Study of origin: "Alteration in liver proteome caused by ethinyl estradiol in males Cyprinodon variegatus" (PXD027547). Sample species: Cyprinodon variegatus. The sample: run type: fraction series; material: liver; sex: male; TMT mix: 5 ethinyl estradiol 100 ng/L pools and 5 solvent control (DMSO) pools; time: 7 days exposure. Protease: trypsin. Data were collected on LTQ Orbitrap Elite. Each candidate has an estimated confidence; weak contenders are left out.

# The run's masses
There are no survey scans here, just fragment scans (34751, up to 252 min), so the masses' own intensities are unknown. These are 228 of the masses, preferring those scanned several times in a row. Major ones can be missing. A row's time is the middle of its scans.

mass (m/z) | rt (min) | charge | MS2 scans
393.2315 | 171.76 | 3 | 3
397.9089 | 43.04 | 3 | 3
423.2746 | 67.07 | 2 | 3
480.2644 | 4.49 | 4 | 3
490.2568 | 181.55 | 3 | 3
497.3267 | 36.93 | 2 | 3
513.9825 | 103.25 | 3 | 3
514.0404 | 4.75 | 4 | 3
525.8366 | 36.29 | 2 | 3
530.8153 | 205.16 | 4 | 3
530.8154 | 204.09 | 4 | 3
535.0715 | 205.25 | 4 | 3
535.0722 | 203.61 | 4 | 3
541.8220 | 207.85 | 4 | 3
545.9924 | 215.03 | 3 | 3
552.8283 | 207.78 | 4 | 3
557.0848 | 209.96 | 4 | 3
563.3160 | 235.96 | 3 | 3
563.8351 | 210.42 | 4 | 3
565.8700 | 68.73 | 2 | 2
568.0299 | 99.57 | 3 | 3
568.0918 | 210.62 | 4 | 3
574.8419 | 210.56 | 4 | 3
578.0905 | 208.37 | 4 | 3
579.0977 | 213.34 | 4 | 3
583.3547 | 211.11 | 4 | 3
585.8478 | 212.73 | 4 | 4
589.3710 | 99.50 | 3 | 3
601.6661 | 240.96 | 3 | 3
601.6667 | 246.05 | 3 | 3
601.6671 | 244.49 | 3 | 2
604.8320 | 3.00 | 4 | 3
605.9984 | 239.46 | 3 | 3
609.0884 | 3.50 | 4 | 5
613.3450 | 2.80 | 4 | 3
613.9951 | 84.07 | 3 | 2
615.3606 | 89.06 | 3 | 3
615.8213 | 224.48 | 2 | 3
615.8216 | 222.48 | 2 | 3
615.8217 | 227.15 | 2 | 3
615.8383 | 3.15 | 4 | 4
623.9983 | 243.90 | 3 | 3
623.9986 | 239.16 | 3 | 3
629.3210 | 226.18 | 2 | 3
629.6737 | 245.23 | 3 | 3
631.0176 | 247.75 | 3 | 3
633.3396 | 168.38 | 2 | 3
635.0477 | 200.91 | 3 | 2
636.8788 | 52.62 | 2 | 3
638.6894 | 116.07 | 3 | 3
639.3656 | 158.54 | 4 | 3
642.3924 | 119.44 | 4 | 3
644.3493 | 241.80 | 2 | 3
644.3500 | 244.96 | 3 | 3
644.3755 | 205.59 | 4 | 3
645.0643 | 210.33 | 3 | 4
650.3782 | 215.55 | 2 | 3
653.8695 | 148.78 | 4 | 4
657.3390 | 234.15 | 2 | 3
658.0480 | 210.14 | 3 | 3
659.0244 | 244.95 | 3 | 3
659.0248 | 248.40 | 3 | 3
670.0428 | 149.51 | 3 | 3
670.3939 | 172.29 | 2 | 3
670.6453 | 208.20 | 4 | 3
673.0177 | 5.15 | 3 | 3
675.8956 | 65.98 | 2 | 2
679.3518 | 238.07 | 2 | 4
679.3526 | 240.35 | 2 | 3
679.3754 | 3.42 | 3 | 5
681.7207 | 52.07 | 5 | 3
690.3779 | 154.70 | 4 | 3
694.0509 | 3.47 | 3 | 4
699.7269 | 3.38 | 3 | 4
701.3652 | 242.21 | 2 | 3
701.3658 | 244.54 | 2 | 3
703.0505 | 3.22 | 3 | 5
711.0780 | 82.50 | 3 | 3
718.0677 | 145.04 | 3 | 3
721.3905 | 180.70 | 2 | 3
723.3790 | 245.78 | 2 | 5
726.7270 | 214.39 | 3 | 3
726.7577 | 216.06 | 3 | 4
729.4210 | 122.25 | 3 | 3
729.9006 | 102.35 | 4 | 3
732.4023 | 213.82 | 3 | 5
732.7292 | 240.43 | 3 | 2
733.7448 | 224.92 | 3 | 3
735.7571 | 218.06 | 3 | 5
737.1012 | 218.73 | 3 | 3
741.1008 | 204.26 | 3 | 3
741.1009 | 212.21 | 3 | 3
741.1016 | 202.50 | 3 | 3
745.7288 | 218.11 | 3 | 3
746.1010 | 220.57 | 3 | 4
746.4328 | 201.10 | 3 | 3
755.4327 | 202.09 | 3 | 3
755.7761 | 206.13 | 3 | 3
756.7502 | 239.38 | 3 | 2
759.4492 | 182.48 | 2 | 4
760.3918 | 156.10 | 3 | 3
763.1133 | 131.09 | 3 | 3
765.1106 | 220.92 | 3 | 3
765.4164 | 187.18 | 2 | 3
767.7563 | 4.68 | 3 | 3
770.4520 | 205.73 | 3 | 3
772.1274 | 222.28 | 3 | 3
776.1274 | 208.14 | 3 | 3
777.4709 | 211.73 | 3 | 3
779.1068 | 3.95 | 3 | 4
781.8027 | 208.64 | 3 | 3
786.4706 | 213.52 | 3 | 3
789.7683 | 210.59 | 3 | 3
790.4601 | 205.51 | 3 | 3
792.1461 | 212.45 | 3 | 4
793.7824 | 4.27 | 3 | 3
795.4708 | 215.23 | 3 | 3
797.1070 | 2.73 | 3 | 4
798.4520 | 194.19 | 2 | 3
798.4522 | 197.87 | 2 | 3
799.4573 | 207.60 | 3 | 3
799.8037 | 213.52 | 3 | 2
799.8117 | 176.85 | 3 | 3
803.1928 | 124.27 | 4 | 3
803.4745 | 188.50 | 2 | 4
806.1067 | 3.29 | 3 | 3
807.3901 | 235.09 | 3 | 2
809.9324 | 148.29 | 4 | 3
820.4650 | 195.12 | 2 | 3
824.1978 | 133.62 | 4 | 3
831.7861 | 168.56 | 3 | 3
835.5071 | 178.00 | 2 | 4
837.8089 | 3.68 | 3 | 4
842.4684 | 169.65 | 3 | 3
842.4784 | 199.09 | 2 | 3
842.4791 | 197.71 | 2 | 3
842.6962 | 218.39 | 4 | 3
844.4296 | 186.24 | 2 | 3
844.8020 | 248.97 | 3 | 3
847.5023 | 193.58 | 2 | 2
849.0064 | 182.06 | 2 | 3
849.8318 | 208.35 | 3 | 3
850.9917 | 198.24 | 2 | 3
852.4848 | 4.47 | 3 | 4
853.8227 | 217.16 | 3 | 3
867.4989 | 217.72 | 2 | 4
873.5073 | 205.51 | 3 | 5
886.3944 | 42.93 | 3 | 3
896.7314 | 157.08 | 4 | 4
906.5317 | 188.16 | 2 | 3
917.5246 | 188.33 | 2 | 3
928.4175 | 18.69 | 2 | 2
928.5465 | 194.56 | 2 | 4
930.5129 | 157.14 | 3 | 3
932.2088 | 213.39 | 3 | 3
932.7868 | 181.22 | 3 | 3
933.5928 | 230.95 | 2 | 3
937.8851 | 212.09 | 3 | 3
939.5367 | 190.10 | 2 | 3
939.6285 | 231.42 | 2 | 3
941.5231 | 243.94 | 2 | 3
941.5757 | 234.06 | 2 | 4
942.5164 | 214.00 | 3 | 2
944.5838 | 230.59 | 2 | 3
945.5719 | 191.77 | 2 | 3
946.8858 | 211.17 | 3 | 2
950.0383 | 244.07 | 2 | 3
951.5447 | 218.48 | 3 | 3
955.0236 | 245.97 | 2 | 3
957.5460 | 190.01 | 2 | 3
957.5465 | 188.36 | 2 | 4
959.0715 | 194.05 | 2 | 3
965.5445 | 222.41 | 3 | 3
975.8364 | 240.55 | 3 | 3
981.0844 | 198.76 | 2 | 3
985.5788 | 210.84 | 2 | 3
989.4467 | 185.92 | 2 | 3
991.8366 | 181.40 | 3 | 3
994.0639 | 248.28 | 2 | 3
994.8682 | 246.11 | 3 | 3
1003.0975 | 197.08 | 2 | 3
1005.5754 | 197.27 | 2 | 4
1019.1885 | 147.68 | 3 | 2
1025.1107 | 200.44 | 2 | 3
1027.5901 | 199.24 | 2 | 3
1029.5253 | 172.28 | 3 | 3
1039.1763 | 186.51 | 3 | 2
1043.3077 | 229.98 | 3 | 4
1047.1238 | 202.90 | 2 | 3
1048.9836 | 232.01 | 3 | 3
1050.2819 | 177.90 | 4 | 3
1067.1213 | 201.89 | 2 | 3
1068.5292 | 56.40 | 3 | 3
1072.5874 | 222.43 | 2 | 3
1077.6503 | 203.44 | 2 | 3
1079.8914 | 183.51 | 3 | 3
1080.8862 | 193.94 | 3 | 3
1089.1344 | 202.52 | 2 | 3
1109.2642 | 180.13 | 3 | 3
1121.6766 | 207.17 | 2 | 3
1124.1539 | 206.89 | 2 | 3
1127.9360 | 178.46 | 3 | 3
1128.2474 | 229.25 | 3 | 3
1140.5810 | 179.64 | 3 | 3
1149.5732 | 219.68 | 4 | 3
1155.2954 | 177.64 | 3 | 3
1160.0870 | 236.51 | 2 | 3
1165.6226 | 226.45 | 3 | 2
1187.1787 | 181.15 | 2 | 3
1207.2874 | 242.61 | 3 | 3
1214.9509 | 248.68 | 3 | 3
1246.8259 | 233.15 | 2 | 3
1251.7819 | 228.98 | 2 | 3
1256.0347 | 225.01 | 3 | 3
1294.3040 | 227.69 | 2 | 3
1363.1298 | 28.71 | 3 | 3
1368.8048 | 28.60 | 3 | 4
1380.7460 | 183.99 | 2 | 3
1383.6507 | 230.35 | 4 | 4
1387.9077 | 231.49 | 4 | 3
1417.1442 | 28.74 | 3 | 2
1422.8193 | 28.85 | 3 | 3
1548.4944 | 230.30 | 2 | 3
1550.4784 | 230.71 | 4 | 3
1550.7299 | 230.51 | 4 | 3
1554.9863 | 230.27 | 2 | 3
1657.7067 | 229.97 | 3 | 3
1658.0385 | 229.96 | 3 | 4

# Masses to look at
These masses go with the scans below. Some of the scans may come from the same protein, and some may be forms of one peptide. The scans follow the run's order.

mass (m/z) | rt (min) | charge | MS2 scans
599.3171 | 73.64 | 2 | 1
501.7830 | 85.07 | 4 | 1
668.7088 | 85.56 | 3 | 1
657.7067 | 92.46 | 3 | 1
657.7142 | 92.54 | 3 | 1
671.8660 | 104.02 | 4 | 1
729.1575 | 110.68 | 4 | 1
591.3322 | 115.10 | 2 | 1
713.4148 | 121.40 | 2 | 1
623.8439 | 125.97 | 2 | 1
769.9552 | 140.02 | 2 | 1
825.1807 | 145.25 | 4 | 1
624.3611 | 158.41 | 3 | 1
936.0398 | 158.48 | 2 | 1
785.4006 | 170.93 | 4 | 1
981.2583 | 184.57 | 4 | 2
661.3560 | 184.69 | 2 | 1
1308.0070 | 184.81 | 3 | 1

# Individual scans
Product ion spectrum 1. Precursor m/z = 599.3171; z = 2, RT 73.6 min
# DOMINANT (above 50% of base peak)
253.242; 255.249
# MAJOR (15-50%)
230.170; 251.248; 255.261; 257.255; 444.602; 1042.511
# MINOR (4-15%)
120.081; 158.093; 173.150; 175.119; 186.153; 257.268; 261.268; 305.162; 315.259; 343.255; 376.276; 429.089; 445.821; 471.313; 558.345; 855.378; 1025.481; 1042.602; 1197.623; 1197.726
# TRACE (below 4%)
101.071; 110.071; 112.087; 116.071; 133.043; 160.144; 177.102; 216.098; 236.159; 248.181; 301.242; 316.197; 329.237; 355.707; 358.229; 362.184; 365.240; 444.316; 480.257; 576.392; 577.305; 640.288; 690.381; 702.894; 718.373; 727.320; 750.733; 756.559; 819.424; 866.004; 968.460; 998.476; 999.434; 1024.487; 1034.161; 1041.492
Explained peaks: 175.119 -> y1 +R; 480.257 -> y4 +TGF; 640.288 -> y5 +C(cam); 727.320 -> y6 +S; 855.378 -> y7 +Q; 343.255 -> b1 +(tmt)-L; 471.313 -> b2 +Q; 558.345 -> b3 +S; 718.373 -> b4 +C(cam); 819.424 -> b5 +T; 158.093 -> y1-NH3; 305.162 -> y2-NH3; 362.184 -> y3-NH3; 315.259 -> a1; 690.381 -> a4; 1197.623 -> precursor; 101.071 -> Q immonium; 112.087 -> R-NH3 immonium; 120.081 -> F immonium; 133.043 -> C(cam) immonium; 230.170 -> cleaved tag
Sequence: (tmt)-LQSC(cam)TGFR
Assignment confidence: good
Source protein: Phenylalanine-4-hydroxylase (A0A3Q2D4E9)

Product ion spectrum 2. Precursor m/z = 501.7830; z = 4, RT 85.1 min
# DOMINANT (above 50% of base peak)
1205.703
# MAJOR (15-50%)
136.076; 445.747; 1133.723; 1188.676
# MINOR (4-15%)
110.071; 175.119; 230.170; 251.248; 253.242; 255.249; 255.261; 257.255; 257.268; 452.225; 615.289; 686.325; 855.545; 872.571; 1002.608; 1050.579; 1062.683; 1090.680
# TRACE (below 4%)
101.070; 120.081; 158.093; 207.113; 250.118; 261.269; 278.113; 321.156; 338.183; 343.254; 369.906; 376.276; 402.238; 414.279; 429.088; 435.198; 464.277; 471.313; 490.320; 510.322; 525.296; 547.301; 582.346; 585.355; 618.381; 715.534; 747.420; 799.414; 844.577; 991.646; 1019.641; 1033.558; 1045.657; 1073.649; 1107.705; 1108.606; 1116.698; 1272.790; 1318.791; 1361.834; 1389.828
Explained peaks: 175.119 -> y1 +R; 338.183 -> y2 +Y; 452.225 -> y3 +N; 615.289 -> y4 +Y; 686.325 -> y5 +A; 799.414 -> y6 +I; 872.571 -> b3 +(tmt)-RK(tmt)E; 1019.641 -> b4 +F; 510.322 -> b4 2+; 1090.680 -> b5 +A; 1205.703 -> b6 +D; 1318.791 -> b7 +I; 1389.828 -> b8 +A; 158.093 -> y1-NH3; 321.156 -> y2-NH3; 435.198 -> y3-NH3; 855.545 -> b3-NH3; 1002.608 -> b4-NH3; 1073.649 -> b5-NH3; 1188.676 -> b6-NH3; 715.534 -> a2; 844.577 -> a3; 991.646 -> a4; 1062.683 -> a5; 1361.834 -> a8; 250.118 -> int(YN-CO); 278.113 -> int(YN); 120.081 -> F immonium; 136.076 -> Y immonium; 230.170 -> cleaved tag
Sequence: (tmt)-RK(tmt)EFADIAYNYR
Assignment confidence: firm
Source protein: Phenylalanine-4-hydroxylase (A0A3Q2D4E9)

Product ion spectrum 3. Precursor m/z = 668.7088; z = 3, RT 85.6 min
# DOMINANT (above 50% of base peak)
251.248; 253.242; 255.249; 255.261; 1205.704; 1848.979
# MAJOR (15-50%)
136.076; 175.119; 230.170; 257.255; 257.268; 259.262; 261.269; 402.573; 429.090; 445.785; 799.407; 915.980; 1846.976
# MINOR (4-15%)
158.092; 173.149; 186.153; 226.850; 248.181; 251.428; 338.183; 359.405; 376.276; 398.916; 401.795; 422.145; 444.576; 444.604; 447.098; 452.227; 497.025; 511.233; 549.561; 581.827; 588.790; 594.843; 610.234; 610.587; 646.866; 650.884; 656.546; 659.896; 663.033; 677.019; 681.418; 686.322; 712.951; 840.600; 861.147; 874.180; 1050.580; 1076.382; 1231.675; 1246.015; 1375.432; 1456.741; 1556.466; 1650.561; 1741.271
The same neutral mass as scan 2, at another charge and at about the same time. The peaks in common include that scan's b6, y1, y2, y3, y5 and y6.
Explained peaks: 175.119 -> y1 +R; 338.183 -> y2 +Y; 452.227 -> y3 +N; 686.322 -> y5 +AY; 799.407 -> y6 +I; 1205.704 -> b6; 659.896 -> b7 2+ +I; 158.092 -> y1-NH3; 594.843 -> b6-NH3 2+; 650.884 -> b7-H2O 2+; 663.033 -> precursor-NH3 3+; 136.076 -> Y immonium; 230.170 -> cleaved tag
Sequence: (tmt)-RK(tmt)EFADIAYNYR
Assignment confidence: good
Source protein: Phenylalanine-4-hydroxylase (A0A3Q2D4E9)

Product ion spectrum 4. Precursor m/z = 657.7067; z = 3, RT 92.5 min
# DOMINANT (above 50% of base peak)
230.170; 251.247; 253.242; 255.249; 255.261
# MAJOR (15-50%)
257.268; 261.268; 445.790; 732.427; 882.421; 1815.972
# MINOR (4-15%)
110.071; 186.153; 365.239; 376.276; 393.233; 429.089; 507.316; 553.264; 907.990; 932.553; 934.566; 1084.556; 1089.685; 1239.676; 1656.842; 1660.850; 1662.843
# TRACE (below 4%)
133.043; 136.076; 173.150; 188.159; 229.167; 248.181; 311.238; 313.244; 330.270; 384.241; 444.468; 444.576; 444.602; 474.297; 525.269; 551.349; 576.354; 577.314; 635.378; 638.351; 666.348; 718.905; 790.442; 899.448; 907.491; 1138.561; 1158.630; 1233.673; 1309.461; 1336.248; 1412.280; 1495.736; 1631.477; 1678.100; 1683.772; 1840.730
Explained peaks: 376.276 -> y1 +K(tmt); 507.316 -> y2 +M; 635.378 -> y3 +Q; 732.427 -> y4 +P; 1089.685 -> y5 +K(tmt); 393.233 -> b1 +(tmt)-Y; 553.264 -> b2 +C(cam); 666.348 -> b3 +L; 882.421 -> b5 +TD; 1239.676 -> b6 +K(tmt); 365.239 -> a1; 525.269 -> a2; 638.351 -> a3; 133.043 -> C(cam) immonium; 136.076 -> Y immonium; 230.170 -> cleaved tag
Sequence: (tmt)-YC(cam)LTDK(tmt)PQMK(tmt)
Assignment confidence: firm
Source protein: Phenylalanine-4-hydroxylase (A0A3Q2D4E9)

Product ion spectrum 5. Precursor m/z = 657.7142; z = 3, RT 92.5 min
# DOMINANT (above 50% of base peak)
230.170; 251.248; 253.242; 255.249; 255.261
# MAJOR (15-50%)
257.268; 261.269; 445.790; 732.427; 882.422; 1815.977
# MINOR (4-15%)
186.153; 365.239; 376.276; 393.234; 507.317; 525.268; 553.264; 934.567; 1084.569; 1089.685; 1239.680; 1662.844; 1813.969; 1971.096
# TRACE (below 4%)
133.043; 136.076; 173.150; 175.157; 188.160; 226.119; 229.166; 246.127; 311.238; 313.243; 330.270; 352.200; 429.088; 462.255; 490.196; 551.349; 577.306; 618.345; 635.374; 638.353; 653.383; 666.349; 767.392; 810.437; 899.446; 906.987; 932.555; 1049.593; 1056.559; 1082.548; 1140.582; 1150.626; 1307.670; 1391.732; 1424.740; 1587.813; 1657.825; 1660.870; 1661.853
The same precursor as scan 4 and at about the same time. The peaks in common include that scan's b3, b5, b6, y1, y2, y3, y4 and y5.
Explained peaks: 376.276 -> y1 +K(tmt); 507.317 -> y2 +M; 635.374 -> y3 +Q; 732.427 -> y4 +P; 1089.685 -> y5 +K(tmt); 653.383 -> y7 2+ +TD; 393.234 -> b1 +(tmt)-Y; 553.264 -> b2 +C(cam); 666.349 -> b3 +L; 767.392 -> b4 +T; 882.422 -> b5 +D; 1239.680 -> b6 +K(tmt); 618.345 -> y3-NH3; 365.239 -> a1; 525.268 -> a2; 638.353 -> a3; 1971.096 -> precursor; 133.043 -> C(cam) immonium; 136.076 -> Y immonium; 230.170 -> cleaved tag
Sequence: (tmt)-YC(cam)LTDK(tmt)PQMK(tmt)
Assignment confidence: good
Source protein: Phenylalanine-4-hydroxylase (A0A3Q2D4E9)

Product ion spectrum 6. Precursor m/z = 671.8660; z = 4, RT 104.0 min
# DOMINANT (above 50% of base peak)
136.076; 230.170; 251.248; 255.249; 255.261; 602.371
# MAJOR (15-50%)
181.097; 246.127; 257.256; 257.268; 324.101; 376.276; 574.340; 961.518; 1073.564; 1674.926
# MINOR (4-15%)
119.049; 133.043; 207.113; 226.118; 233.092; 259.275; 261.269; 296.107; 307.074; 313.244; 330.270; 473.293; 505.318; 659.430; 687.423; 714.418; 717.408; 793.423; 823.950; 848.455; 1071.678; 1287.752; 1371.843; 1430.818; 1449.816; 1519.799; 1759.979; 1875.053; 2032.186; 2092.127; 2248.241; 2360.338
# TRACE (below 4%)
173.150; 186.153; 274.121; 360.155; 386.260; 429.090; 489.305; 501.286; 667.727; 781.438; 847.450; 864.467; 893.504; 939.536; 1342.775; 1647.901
Explained peaks: 376.276 -> y1 +K(tmt); 505.318 -> y2 +E; 602.371 -> y3 +P; 864.467 -> y5 +FD; 961.518 -> y6 +P; 1449.816 -> y8 +MK(tmt); 1674.926 -> y10 +PQ; 2032.186 -> y11 +K(tmt); 2248.241 -> y13 +TD; 324.101 -> b2 +YC(cam); 296.107 -> a2; 360.155 -> int(PFD); 574.340 -> int(TDK(tmt)); 687.423 -> int(LTDK(tmt)); 714.418 -> int(K(tmt)PQM); 717.408 -> int(K(tmt)PFD); 133.043 -> C(cam) immonium; 136.076 -> Y immonium; 230.170 -> cleaved tag
Sequence: YC(cam)LTDK(tmt)PQMK(tmt)PFDPEK(tmt)
Assignment confidence: firm
Source protein: Phenylalanine-4-hydroxylase (A0A3Q2D4E9)

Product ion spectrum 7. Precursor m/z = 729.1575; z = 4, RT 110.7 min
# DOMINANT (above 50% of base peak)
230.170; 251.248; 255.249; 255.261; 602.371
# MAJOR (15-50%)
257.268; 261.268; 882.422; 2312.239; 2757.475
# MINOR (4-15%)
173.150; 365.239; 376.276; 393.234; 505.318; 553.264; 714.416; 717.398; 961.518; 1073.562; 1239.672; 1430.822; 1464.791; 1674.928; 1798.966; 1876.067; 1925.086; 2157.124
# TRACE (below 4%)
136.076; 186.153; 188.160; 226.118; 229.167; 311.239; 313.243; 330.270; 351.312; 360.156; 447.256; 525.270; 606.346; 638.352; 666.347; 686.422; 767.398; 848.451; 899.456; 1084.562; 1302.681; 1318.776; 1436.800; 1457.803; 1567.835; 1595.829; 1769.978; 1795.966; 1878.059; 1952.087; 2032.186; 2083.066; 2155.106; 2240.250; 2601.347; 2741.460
Against scan 6, this peptide measures about 229.17 Da heavier. The peaks in common include scan 6's y1, y2, y3, y6, y10 and y11. Shifted by that mass: scan 6's b2 to 553.264.
Explained peaks: 376.276 -> y1 +K(tmt); 505.318 -> y2 +E; 602.371 -> y3 +P; 717.398 -> y4 +D; 961.518 -> y6 +PF; 1318.776 -> y7 +K(tmt); 1674.928 -> y10 +PQM; 2032.186 -> y11 +K(tmt); 393.234 -> b1 +(tmt)-Y; 553.264 -> b2 +C(cam); 666.347 -> b3 +L; 767.398 -> b4 +T; 882.422 -> b5 +D; 1239.672 -> b6 +K(tmt); 1464.791 -> b8 +PQ; 1595.829 -> b9 +M; 2312.239 -> b13; 365.239 -> a1; 525.270 -> a2; 638.352 -> a3; 1436.800 -> a8; 1567.835 -> a9; 360.156 -> int(PFD); 714.416 -> int(K(tmt)PQM); 136.076 -> Y immonium; 230.170 -> cleaved tag
Sequence: (tmt)-YC(cam)LTDK(tmt)PQMK(tmt)PFDPEK(tmt)
Assignment confidence: firm
Source protein: Phenylalanine-4-hydroxylase (A0A3Q2D4E9)

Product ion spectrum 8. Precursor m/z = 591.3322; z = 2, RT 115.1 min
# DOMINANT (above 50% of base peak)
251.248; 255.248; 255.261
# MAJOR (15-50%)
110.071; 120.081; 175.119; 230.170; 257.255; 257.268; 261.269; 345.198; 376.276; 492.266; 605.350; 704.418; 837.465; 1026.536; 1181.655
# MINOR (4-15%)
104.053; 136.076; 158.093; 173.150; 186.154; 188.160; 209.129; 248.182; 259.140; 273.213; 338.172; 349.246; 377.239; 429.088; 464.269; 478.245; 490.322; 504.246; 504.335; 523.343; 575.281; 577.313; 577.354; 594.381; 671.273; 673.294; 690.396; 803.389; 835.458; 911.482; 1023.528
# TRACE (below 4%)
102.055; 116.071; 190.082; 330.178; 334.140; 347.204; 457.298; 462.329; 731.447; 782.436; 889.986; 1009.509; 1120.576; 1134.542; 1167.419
Explained peaks: 175.119 -> y1 +R; 347.204 -> y3 +AT; 478.245 -> y4 +M; 577.313 -> y5 +V; 690.396 -> y6 +I; 837.465 -> y7 +F; 345.198 -> b1 +(tmt)-D; 492.266 -> b2 +F; 605.350 -> b3 +I; 704.418 -> b4 +V; 835.458 -> b5 +M; 158.093 -> y1-NH3; 259.140 -> y2-NH3; 330.178 -> y3-NH3; 464.269 -> a2; 577.354 -> a3; 1181.655 -> precursor; 104.053 -> M immonium; 120.081 -> F immonium; 230.170 -> cleaved tag
Sequence: (tmt)-DFIVMATR
Assignment confidence: firm
Source protein: Protein odr-4 homolog (A0A3Q2EBJ9)

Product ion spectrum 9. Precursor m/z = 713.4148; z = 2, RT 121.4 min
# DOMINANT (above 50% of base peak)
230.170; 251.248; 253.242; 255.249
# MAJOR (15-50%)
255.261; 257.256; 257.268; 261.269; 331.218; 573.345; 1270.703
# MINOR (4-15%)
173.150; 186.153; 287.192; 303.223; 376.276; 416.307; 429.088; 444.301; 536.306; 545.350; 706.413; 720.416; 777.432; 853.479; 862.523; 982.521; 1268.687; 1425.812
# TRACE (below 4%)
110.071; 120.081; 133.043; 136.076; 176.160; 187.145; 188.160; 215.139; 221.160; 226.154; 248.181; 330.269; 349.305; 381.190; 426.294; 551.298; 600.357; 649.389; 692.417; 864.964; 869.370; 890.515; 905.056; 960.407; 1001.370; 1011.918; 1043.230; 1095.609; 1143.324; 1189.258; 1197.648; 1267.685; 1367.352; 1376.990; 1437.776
Explained peaks: 376.276 -> y1 +K(tmt); 536.306 -> y2 +C(cam); 649.389 -> y3 +L; 706.413 -> y4 +G; 853.479 -> y5 +F; 982.521 -> y6 +E; 1095.609 -> y7 +I; 331.218 -> b1 +(tmt)-T; 444.301 -> b2 +I; 573.345 -> b3 +E; 720.416 -> b4 +F; 777.432 -> b5 +G; 890.515 -> b6 +L; 426.294 -> b2-H2O; 303.223 -> a1; 416.307 -> a2; 545.350 -> a3; 692.417 -> a4; 862.523 -> a6; 1425.812 -> precursor; 120.081 -> F immonium; 133.043 -> C(cam) immonium; 230.170 -> cleaved tag
Sequence: (tmt)-TIEFGLC(cam)K(tmt)
Assignment confidence: firm
Source protein: Phenylalanine-4-hydroxylase (A0A3Q2D4E9)

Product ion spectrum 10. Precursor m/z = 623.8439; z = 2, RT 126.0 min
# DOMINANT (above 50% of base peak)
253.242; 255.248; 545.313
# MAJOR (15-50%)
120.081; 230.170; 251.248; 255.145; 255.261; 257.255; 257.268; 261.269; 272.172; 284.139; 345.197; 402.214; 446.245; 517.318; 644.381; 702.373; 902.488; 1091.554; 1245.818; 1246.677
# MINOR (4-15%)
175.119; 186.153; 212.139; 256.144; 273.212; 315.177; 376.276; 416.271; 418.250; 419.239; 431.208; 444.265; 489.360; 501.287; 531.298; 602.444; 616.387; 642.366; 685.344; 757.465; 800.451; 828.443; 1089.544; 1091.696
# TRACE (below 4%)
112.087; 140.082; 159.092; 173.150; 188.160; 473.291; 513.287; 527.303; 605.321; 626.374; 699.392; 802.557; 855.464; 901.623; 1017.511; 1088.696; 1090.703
Explained peaks: 175.119 -> y1 +R; 272.172 -> y2 +P; 419.239 -> y3 +F; 605.321 -> y4 +W; 702.373 -> y5 +P; 902.488 -> y7 +TV; 345.197 -> b1 +(tmt)-D; 446.245 -> b2 +T; 545.313 -> b3 +V; 642.366 -> b4 +P; 828.443 -> b5 +W; 255.145 -> y2-NH3; 402.214 -> y3-NH3; 685.344 -> y5-NH3; 527.303 -> b3-H2O; 418.250 -> a2; 517.318 -> a3; 800.451 -> a5; 1246.677 -> precursor; 431.208 -> int(PWF); 112.087 -> R-NH3 immonium; 120.081 -> F immonium; 159.092 -> W immonium; 230.170 -> cleaved tag
Sequence: (tmt)-DTVPWFPR
Assignment confidence: firm
Source protein: Phenylalanine-4-hydroxylase (A0A3Q2D4E9)

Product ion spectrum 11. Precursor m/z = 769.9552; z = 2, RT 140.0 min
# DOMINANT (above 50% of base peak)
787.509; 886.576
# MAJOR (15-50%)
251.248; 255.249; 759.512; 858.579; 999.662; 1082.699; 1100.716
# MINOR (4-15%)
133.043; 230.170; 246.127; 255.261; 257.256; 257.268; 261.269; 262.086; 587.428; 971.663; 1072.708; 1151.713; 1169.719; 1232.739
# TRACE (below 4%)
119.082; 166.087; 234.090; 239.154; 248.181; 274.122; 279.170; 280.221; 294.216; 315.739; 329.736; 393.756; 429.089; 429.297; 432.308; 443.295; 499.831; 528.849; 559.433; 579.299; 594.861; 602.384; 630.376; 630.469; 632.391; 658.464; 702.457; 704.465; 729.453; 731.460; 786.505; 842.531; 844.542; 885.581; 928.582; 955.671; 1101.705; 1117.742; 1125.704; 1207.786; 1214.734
Explained peaks: 166.087 -> y1 +F; 279.170 -> y2 +L; 587.428 -> b1 +(tmt)-K(tmt); 658.464 -> b2 +A; 787.509 -> b3 +E; 886.576 -> b4 +V; 999.662 -> b5 +I; 1100.716 -> b6 +T; 1082.699 -> b6-H2O; 559.433 -> a1; 630.469 -> a2; 759.512 -> a3; 858.579 -> a4; 971.663 -> a5; 1072.708 -> a6; 234.090 -> int(TC(cam)-CO); 246.127 -> int(C(cam)L-CO); 262.086 -> int(TC(cam)); 274.122 -> int(C(cam)L); 133.043 -> C(cam) immonium; 230.170 -> cleaved tag
Sequence: (tmt)-K(tmt)AEVITC(cam)LF
Assignment confidence: firm
Source protein: Phenylalanine-4-hydroxylase (A0A3Q2D4E9)

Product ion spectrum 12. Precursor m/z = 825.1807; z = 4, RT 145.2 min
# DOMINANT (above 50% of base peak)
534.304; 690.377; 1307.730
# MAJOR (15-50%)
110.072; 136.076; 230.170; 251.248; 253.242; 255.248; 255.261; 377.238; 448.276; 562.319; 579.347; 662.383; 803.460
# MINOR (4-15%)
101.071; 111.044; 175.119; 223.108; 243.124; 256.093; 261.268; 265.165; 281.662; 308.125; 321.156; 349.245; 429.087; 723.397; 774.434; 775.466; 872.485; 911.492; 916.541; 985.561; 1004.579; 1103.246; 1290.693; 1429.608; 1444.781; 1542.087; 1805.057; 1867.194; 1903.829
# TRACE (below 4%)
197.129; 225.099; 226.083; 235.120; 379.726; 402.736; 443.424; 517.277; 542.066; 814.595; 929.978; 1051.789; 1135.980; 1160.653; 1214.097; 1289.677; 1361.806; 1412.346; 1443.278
Explained peaks: 175.119 -> y1 +R; 534.304 -> y4 +PVY; 1307.730 -> y9; 1444.781 -> y10 +H; 929.978 -> y14 2+; 377.238 -> b1 +(tmt)-F; 448.276 -> b2 +A; 562.319 -> b3 +N; 690.377 -> b4 +Q; 803.460 -> b5 +I; 916.541 -> b6 +L; 321.156 -> y2-NH3; 517.277 -> y4-NH3; 1290.693 -> y9-NH3; 985.561 -> b7-H2O; 349.245 -> a1; 662.383 -> a4; 775.466 -> a5; 197.129 -> int(PV); 235.120 -> int(HP); 308.125 -> int(SYG); 774.434 -> int(PGFK(tmt)D); 101.071 -> Q immonium; 110.072 -> H immonium; 136.076 -> Y immonium; 230.170 -> cleaved tag
Sequence: (tmt)-FANQILSYGSELDADHPGFK(tmt)DPVYR
Assignment confidence: good
Source protein: Phenylalanine-4-hydroxylase (A0A3Q2D4E9)

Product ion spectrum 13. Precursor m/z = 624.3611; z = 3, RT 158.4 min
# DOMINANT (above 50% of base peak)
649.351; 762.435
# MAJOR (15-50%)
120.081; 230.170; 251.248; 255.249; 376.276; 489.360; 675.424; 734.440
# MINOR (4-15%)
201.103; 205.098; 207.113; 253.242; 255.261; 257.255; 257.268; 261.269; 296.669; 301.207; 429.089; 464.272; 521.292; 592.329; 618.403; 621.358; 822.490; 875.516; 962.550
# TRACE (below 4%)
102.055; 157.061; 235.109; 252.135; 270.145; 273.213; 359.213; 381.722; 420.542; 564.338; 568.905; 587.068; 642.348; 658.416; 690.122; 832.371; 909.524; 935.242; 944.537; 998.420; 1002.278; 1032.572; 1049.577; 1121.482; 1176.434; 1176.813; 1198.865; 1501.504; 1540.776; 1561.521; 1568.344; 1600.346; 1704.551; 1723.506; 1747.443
Explained peaks: 376.276 -> y1 +K(tmt); 489.360 -> y2 +L; 618.403 -> y3 +E; 675.424 -> y4 +G; 822.490 -> y5 +F; 909.524 -> y6 +S; 301.207 -> b1 +(tmt)-A; 464.272 -> b2 +Y; 521.292 -> b3 +G; 592.329 -> b4 +A; 649.351 -> b5 +G; 762.435 -> b6 +L; 875.516 -> b7 +L; 962.550 -> b8 +S; 1049.577 -> b9 +S; 944.537 -> b8-H2O; 273.213 -> a1; 564.338 -> a4; 621.358 -> a5; 734.440 -> a6; 205.098 -> int(FG); 207.113 -> int(SF-CO); 235.109 -> int(SF); 102.055 -> E immonium; 120.081 -> F immonium; 230.170 -> cleaved tag
Sequence: (tmt)-AYGAGLLSSFGELK(tmt)
Assignment confidence: firm
Source protein: Phenylalanine-4-hydroxylase (A0A3Q2D4E9)

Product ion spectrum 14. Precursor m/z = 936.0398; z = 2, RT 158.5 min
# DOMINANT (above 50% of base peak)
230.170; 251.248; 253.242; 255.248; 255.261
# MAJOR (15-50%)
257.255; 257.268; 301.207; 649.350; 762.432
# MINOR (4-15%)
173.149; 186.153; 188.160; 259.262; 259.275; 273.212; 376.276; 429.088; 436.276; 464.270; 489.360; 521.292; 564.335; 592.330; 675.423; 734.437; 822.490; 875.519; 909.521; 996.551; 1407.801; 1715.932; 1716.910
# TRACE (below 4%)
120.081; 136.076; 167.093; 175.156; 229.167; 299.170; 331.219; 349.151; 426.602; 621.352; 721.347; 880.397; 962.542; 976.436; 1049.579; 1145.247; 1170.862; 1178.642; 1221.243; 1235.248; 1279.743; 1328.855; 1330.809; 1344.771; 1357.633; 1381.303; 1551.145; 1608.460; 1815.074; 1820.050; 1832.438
The same neutral mass as scan 13, at another charge and at about the same time. Recurring here: scan 13's b7, b8, b9, y1, y2, y4, y5 and y6.
Explained peaks: 376.276 -> y1 +K(tmt); 489.360 -> y2 +L; 675.423 -> y4 +GE; 822.490 -> y5 +F; 909.521 -> y6 +S; 996.551 -> y7 +S; 1279.743 -> y10 +GLL; 1407.801 -> y12 +GA; 301.207 -> b1 +(tmt)-A; 464.270 -> b2 +Y; 521.292 -> b3 +G; 592.330 -> b4 +A; 649.350 -> b5 +G; 762.432 -> b6 +L; 875.519 -> b7 +L; 962.542 -> b8 +S; 1049.579 -> b9 +S; 1178.642 -> b10-H2O; 273.212 -> a1; 436.276 -> a2; 564.335 -> a4; 621.352 -> a5; 734.437 -> a6; 299.170 -> int(GAGL); 349.151 -> int(YGAG); 120.081 -> F immonium; 136.076 -> Y immonium; 230.170 -> cleaved tag
Sequence: (tmt)-AYGAGLLSSFGELK(tmt)
Assignment confidence: firm
Source protein: Phenylalanine-4-hydroxylase (A0A3Q2D4E9)

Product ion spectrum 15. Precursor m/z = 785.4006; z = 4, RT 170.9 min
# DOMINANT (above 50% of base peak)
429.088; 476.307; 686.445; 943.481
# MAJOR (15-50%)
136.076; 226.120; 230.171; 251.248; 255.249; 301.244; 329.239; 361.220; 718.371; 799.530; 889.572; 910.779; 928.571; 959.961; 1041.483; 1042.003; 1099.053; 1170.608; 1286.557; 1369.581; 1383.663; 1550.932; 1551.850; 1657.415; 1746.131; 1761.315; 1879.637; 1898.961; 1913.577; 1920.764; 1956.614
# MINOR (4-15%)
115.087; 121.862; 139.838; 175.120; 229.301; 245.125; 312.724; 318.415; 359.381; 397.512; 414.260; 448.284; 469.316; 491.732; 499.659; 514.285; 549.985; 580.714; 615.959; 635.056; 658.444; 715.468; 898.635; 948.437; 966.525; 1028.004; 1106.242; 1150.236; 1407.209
Explained peaks: 175.120 -> y1 +R; 361.220 -> y3 +VS; 718.371 -> y6 +LED; 943.481 -> y8 +PQ; 1170.608 -> y10 +NI; 959.961 -> y16 2+; 1041.483 -> y17 2+ +Y; 329.239 -> b1 +(tmt)-V; 476.307 -> b2 +F; 686.445 -> b4 +PL; 799.530 -> b5 +L; 928.571 -> b6 +E; 1042.003 -> b15 2+; 245.125 -> y2-NH3; 301.244 -> a1; 226.120 -> int(PQ); 136.076 -> Y immonium; 230.171 -> cleaved tag
Sequence: (tmt)-VFPLLEEYC(cam)GYRPDNIPQLEDVSR
Assignment confidence: firm
Source protein: Phenylalanine-4-hydroxylase (A0A3Q2D4E9)

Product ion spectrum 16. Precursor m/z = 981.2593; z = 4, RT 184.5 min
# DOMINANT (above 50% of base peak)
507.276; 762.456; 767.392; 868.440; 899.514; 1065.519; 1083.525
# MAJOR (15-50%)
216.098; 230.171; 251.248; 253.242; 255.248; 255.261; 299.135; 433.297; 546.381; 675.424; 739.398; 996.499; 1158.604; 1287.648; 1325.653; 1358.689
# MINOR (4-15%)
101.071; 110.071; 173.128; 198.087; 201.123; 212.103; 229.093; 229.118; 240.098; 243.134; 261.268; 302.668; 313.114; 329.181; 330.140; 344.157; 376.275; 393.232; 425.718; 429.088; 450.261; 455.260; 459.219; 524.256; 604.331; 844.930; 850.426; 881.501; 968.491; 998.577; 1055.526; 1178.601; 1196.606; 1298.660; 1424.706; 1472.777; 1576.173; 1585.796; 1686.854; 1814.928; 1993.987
Explained peaks: 376.275 -> y1 +K(tmt); 433.297 -> y2 +G; 546.381 -> y3 +L; 675.424 -> y4 +E; 762.456 -> y5 +S; 899.514 -> y6 +H; 450.261 -> y6 2+; 998.577 -> y7 +V; 1158.604 -> y8 +C(cam); 1287.648 -> y9 +E; 1358.689 -> y10 +A; 1585.796 -> y12 +NL; 1686.854 -> y13 +T; 393.232 -> b1 +(tmt)-Y; 507.276 -> b2 +N; 604.331 -> b3 +P; 767.392 -> b4 +Y; 868.440 -> b5 +T; 996.499 -> b6 +Q; 1083.525 -> b7 +S; 1196.606 -> b8 +I; 1325.653 -> b9 +E; 1424.706 -> b10 +V; 881.501 -> y6-H2O; 850.426 -> b5-H2O; 1065.519 -> b7-H2O; 1178.601 -> b8-H2O; 739.398 -> a4; 1055.526 -> a7; 173.128 -> int(SI-CO); 198.087 -> int(QS-H2O); 201.123 -> int(SI); 212.103 -> int(NP); 216.098 -> int(QS); 229.093 -> int(NN); 229.118 -> int(EV); 243.134 -> int(IE); 329.181 -> int(QSI); 330.140 -> int(NNT); 344.157 -> int(NTQ); 101.071 -> Q immonium; 110.071 -> H immonium; 230.171 -> cleaved tag
Sequence: (tmt)-YNPYTQSIEVLNNTQQLTNLAEC(cam)VHSELGK(tmt)
Assignment confidence: firm
Source protein: Phenylalanine-4-hydroxylase (A0A3Q2D4E9)

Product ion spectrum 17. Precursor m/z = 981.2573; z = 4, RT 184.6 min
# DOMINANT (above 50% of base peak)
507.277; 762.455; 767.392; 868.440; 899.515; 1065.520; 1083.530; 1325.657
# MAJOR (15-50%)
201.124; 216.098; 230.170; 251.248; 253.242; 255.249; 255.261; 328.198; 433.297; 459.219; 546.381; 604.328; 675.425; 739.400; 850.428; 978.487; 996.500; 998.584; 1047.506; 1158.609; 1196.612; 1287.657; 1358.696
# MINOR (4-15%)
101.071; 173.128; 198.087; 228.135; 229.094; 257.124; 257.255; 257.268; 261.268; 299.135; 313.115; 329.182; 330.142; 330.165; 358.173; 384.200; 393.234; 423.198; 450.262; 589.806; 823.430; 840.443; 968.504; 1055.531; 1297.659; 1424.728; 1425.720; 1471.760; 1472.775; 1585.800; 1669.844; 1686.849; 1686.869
Same precursor as scan 16 and at about the same time. Recurring here: scan 16's y5, y6, y6 2+, y7, y8, y9, y10 and y13.
Explained peaks: 433.297 -> y2 +GK(tmt); 546.381 -> y3 +L; 675.425 -> y4 +E; 762.455 -> y5 +S; 899.515 -> y6 +H; 450.262 -> y6 2+; 998.584 -> y7 +V; 1158.609 -> y8 +C(cam); 1287.657 -> y9 +E; 1358.696 -> y10 +A; 1686.869 -> y13 +TNL; 393.234 -> b1 +(tmt)-Y; 507.277 -> b2 +N; 604.328 -> b3 +P; 767.392 -> b4 +Y; 868.440 -> b5 +T; 996.500 -> b6 +Q; 1083.530 -> b7 +S; 1196.612 -> b8 +I; 1325.657 -> b9 +E; 1424.728 -> b10 +V; 1669.844 -> y13-NH3; 850.428 -> b5-H2O; 978.487 -> b6-H2O; 1065.520 -> b7-H2O; 739.400 -> a4; 840.443 -> a5; 968.504 -> a6; 1055.531 -> a7; 1297.659 -> a9; 173.128 -> int(SI-CO); 198.087 -> int(QS-H2O); 201.124 -> int(SI); 216.098 -> int(QS); 228.135 -> int(LN); 229.094 -> int(NN); 257.124 -> int(QQ); 329.182 -> int(QSI); 330.142 -> int(NNT); 330.165 -> int(SIE); 358.173 -> int(TQQ); 101.071 -> Q immonium; 230.170 -> cleaved tag; 1425.720 -> b10 M+1
Sequence: (tmt)-YNPYTQSIEVLNNTQQLTNLAEC(cam)VHSELGK(tmt)
Assignment confidence: firm
Source protein: Phenylalanine-4-hydroxylase (A0A3Q2D4E9)

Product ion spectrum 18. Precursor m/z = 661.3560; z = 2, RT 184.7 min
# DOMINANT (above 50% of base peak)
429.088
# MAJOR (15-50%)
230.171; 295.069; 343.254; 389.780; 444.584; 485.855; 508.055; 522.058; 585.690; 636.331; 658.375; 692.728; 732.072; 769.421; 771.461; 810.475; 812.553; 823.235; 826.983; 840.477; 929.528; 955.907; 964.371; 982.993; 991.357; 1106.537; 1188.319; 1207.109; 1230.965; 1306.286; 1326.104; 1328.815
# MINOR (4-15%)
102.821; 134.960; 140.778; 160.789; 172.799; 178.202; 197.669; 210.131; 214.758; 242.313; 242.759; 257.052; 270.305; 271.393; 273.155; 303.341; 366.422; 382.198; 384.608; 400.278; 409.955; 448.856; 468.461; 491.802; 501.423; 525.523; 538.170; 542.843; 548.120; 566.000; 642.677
Explained peaks: nothing assigned
Sequence: unidentified

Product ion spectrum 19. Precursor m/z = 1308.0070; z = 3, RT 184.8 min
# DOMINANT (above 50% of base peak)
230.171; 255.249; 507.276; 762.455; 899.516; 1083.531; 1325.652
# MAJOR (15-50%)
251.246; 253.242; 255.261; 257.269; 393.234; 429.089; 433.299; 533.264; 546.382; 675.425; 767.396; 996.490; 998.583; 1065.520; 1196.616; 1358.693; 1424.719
The same neutral mass as scan 17, at another charge and at about the same time. The peaks in common include that scan's b10, y2, y3, y4, y5, y6, y7 and y10.
Explained peaks: 433.299 -> y2 +GK(tmt); 546.382 -> y3 +L; 675.425 -> y4 +E; 762.455 -> y5 +S; 899.516 -> y6 +H; 998.583 -> y7 +V; 1358.693 -> y10 +AEC(cam); 393.234 -> b1 +(tmt)-Y; 507.276 -> b2 +N; 767.396 -> b4 +PY; 996.490 -> b6 +TQ; 1083.531 -> b7 +S; 1196.616 -> b8 +I; 1325.652 -> b9 +E; 1424.719 -> b10 +V; 1065.520 -> b7-H2O; 230.171 -> cleaved tag
Sequence: (tmt)-YNPYTQSIEVLNNTQQLTNLAEC(cam)VHSELGK(tmt)
Assignment confidence: firm
Source protein: Phenylalanine-4-hydroxylase (A0A3Q2D4E9)

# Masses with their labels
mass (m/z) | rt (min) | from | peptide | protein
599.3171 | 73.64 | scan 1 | (tmt)-LQSC(cam)TGFR | Phenylalanine-4-hydroxylase (A0A3Q2D4E9)
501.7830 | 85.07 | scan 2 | (tmt)-RK(tmt)EFADIAYNYR | Phenylalanine-4-hydroxylase (A0A3Q2D4E9)
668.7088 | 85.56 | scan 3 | (tmt)-RK(tmt)EFADIAYNYR | Phenylalanine-4-hydroxylase (A0A3Q2D4E9)
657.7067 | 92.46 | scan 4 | (tmt)-YC(cam)LTDK(tmt)PQMK(tmt) | Phenylalanine-4-hydroxylase (A0A3Q2D4E9)
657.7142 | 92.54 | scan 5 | (tmt)-YC(cam)LTDK(tmt)PQMK(tmt) | Phenylalanine-4-hydroxylase (A0A3Q2D4E9)
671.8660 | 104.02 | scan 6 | YC(cam)LTDK(tmt)PQMK(tmt)PFDPEK(tmt) | Phenylalanine-4-hydroxylase (A0A3Q2D4E9)
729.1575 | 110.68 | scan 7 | (tmt)-YC(cam)LTDK(tmt)PQMK(tmt)PFDPEK(tmt) | Phenylalanine-4-hydroxylase (A0A3Q2D4E9)
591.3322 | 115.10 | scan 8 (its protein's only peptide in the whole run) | (tmt)-DFIVMATR | Protein odr-4 homolog (A0A3Q2EBJ9) (rests on one peptide)
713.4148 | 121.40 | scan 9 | (tmt)-TIEFGLC(cam)K(tmt) | Phenylalanine-4-hydroxylase (A0A3Q2D4E9)
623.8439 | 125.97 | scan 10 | (tmt)-DTVPWFPR | Phenylalanine-4-hydroxylase (A0A3Q2D4E9)
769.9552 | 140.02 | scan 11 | (tmt)-K(tmt)AEVITC(cam)LF | Phenylalanine-4-hydroxylase (A0A3Q2D4E9)
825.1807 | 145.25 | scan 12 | (tmt)-FANQILSYGSELDADHPGFK(tmt)DPVYR | Phenylalanine-4-hydroxylase (A0A3Q2D4E9)
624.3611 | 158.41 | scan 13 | (tmt)-AYGAGLLSSFGELK(tmt) | Phenylalanine-4-hydroxylase (A0A3Q2D4E9)
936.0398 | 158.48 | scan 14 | (tmt)-AYGAGLLSSFGELK(tmt) | Phenylalanine-4-hydroxylase (A0A3Q2D4E9)
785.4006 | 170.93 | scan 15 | (tmt)-VFPLLEEYC(cam)GYRPDNIPQLEDVSR | Phenylalanine-4-hydroxylase (A0A3Q2D4E9)
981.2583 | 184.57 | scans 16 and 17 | (tmt)-YNPYTQSIEVLNNTQQLTNLAEC(cam)VHSELGK(tmt) | Phenylalanine-4-hydroxylase (A0A3Q2D4E9)
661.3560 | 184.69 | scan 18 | unknown | -
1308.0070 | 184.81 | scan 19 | (tmt)-YNPYTQSIEVLNNTQQLTNLAEC(cam)VHSELGK(tmt) | Phenylalanine-4-hydroxylase (A0A3Q2D4E9)

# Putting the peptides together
- Scans 1, 2, 3, 4, 5, 6, 7, 9, 10, 11, 12, 13, 14, 15, 16, 17 and 19: 11 peptides of Phenylalanine-4-hydroxylase (A0A3Q2D4E9). These scans cover residues 56-64, 141-148, 156-180, 183-194, 234-257, 259-266, 353-360, 367-396 and 439-468 of its 477 residues.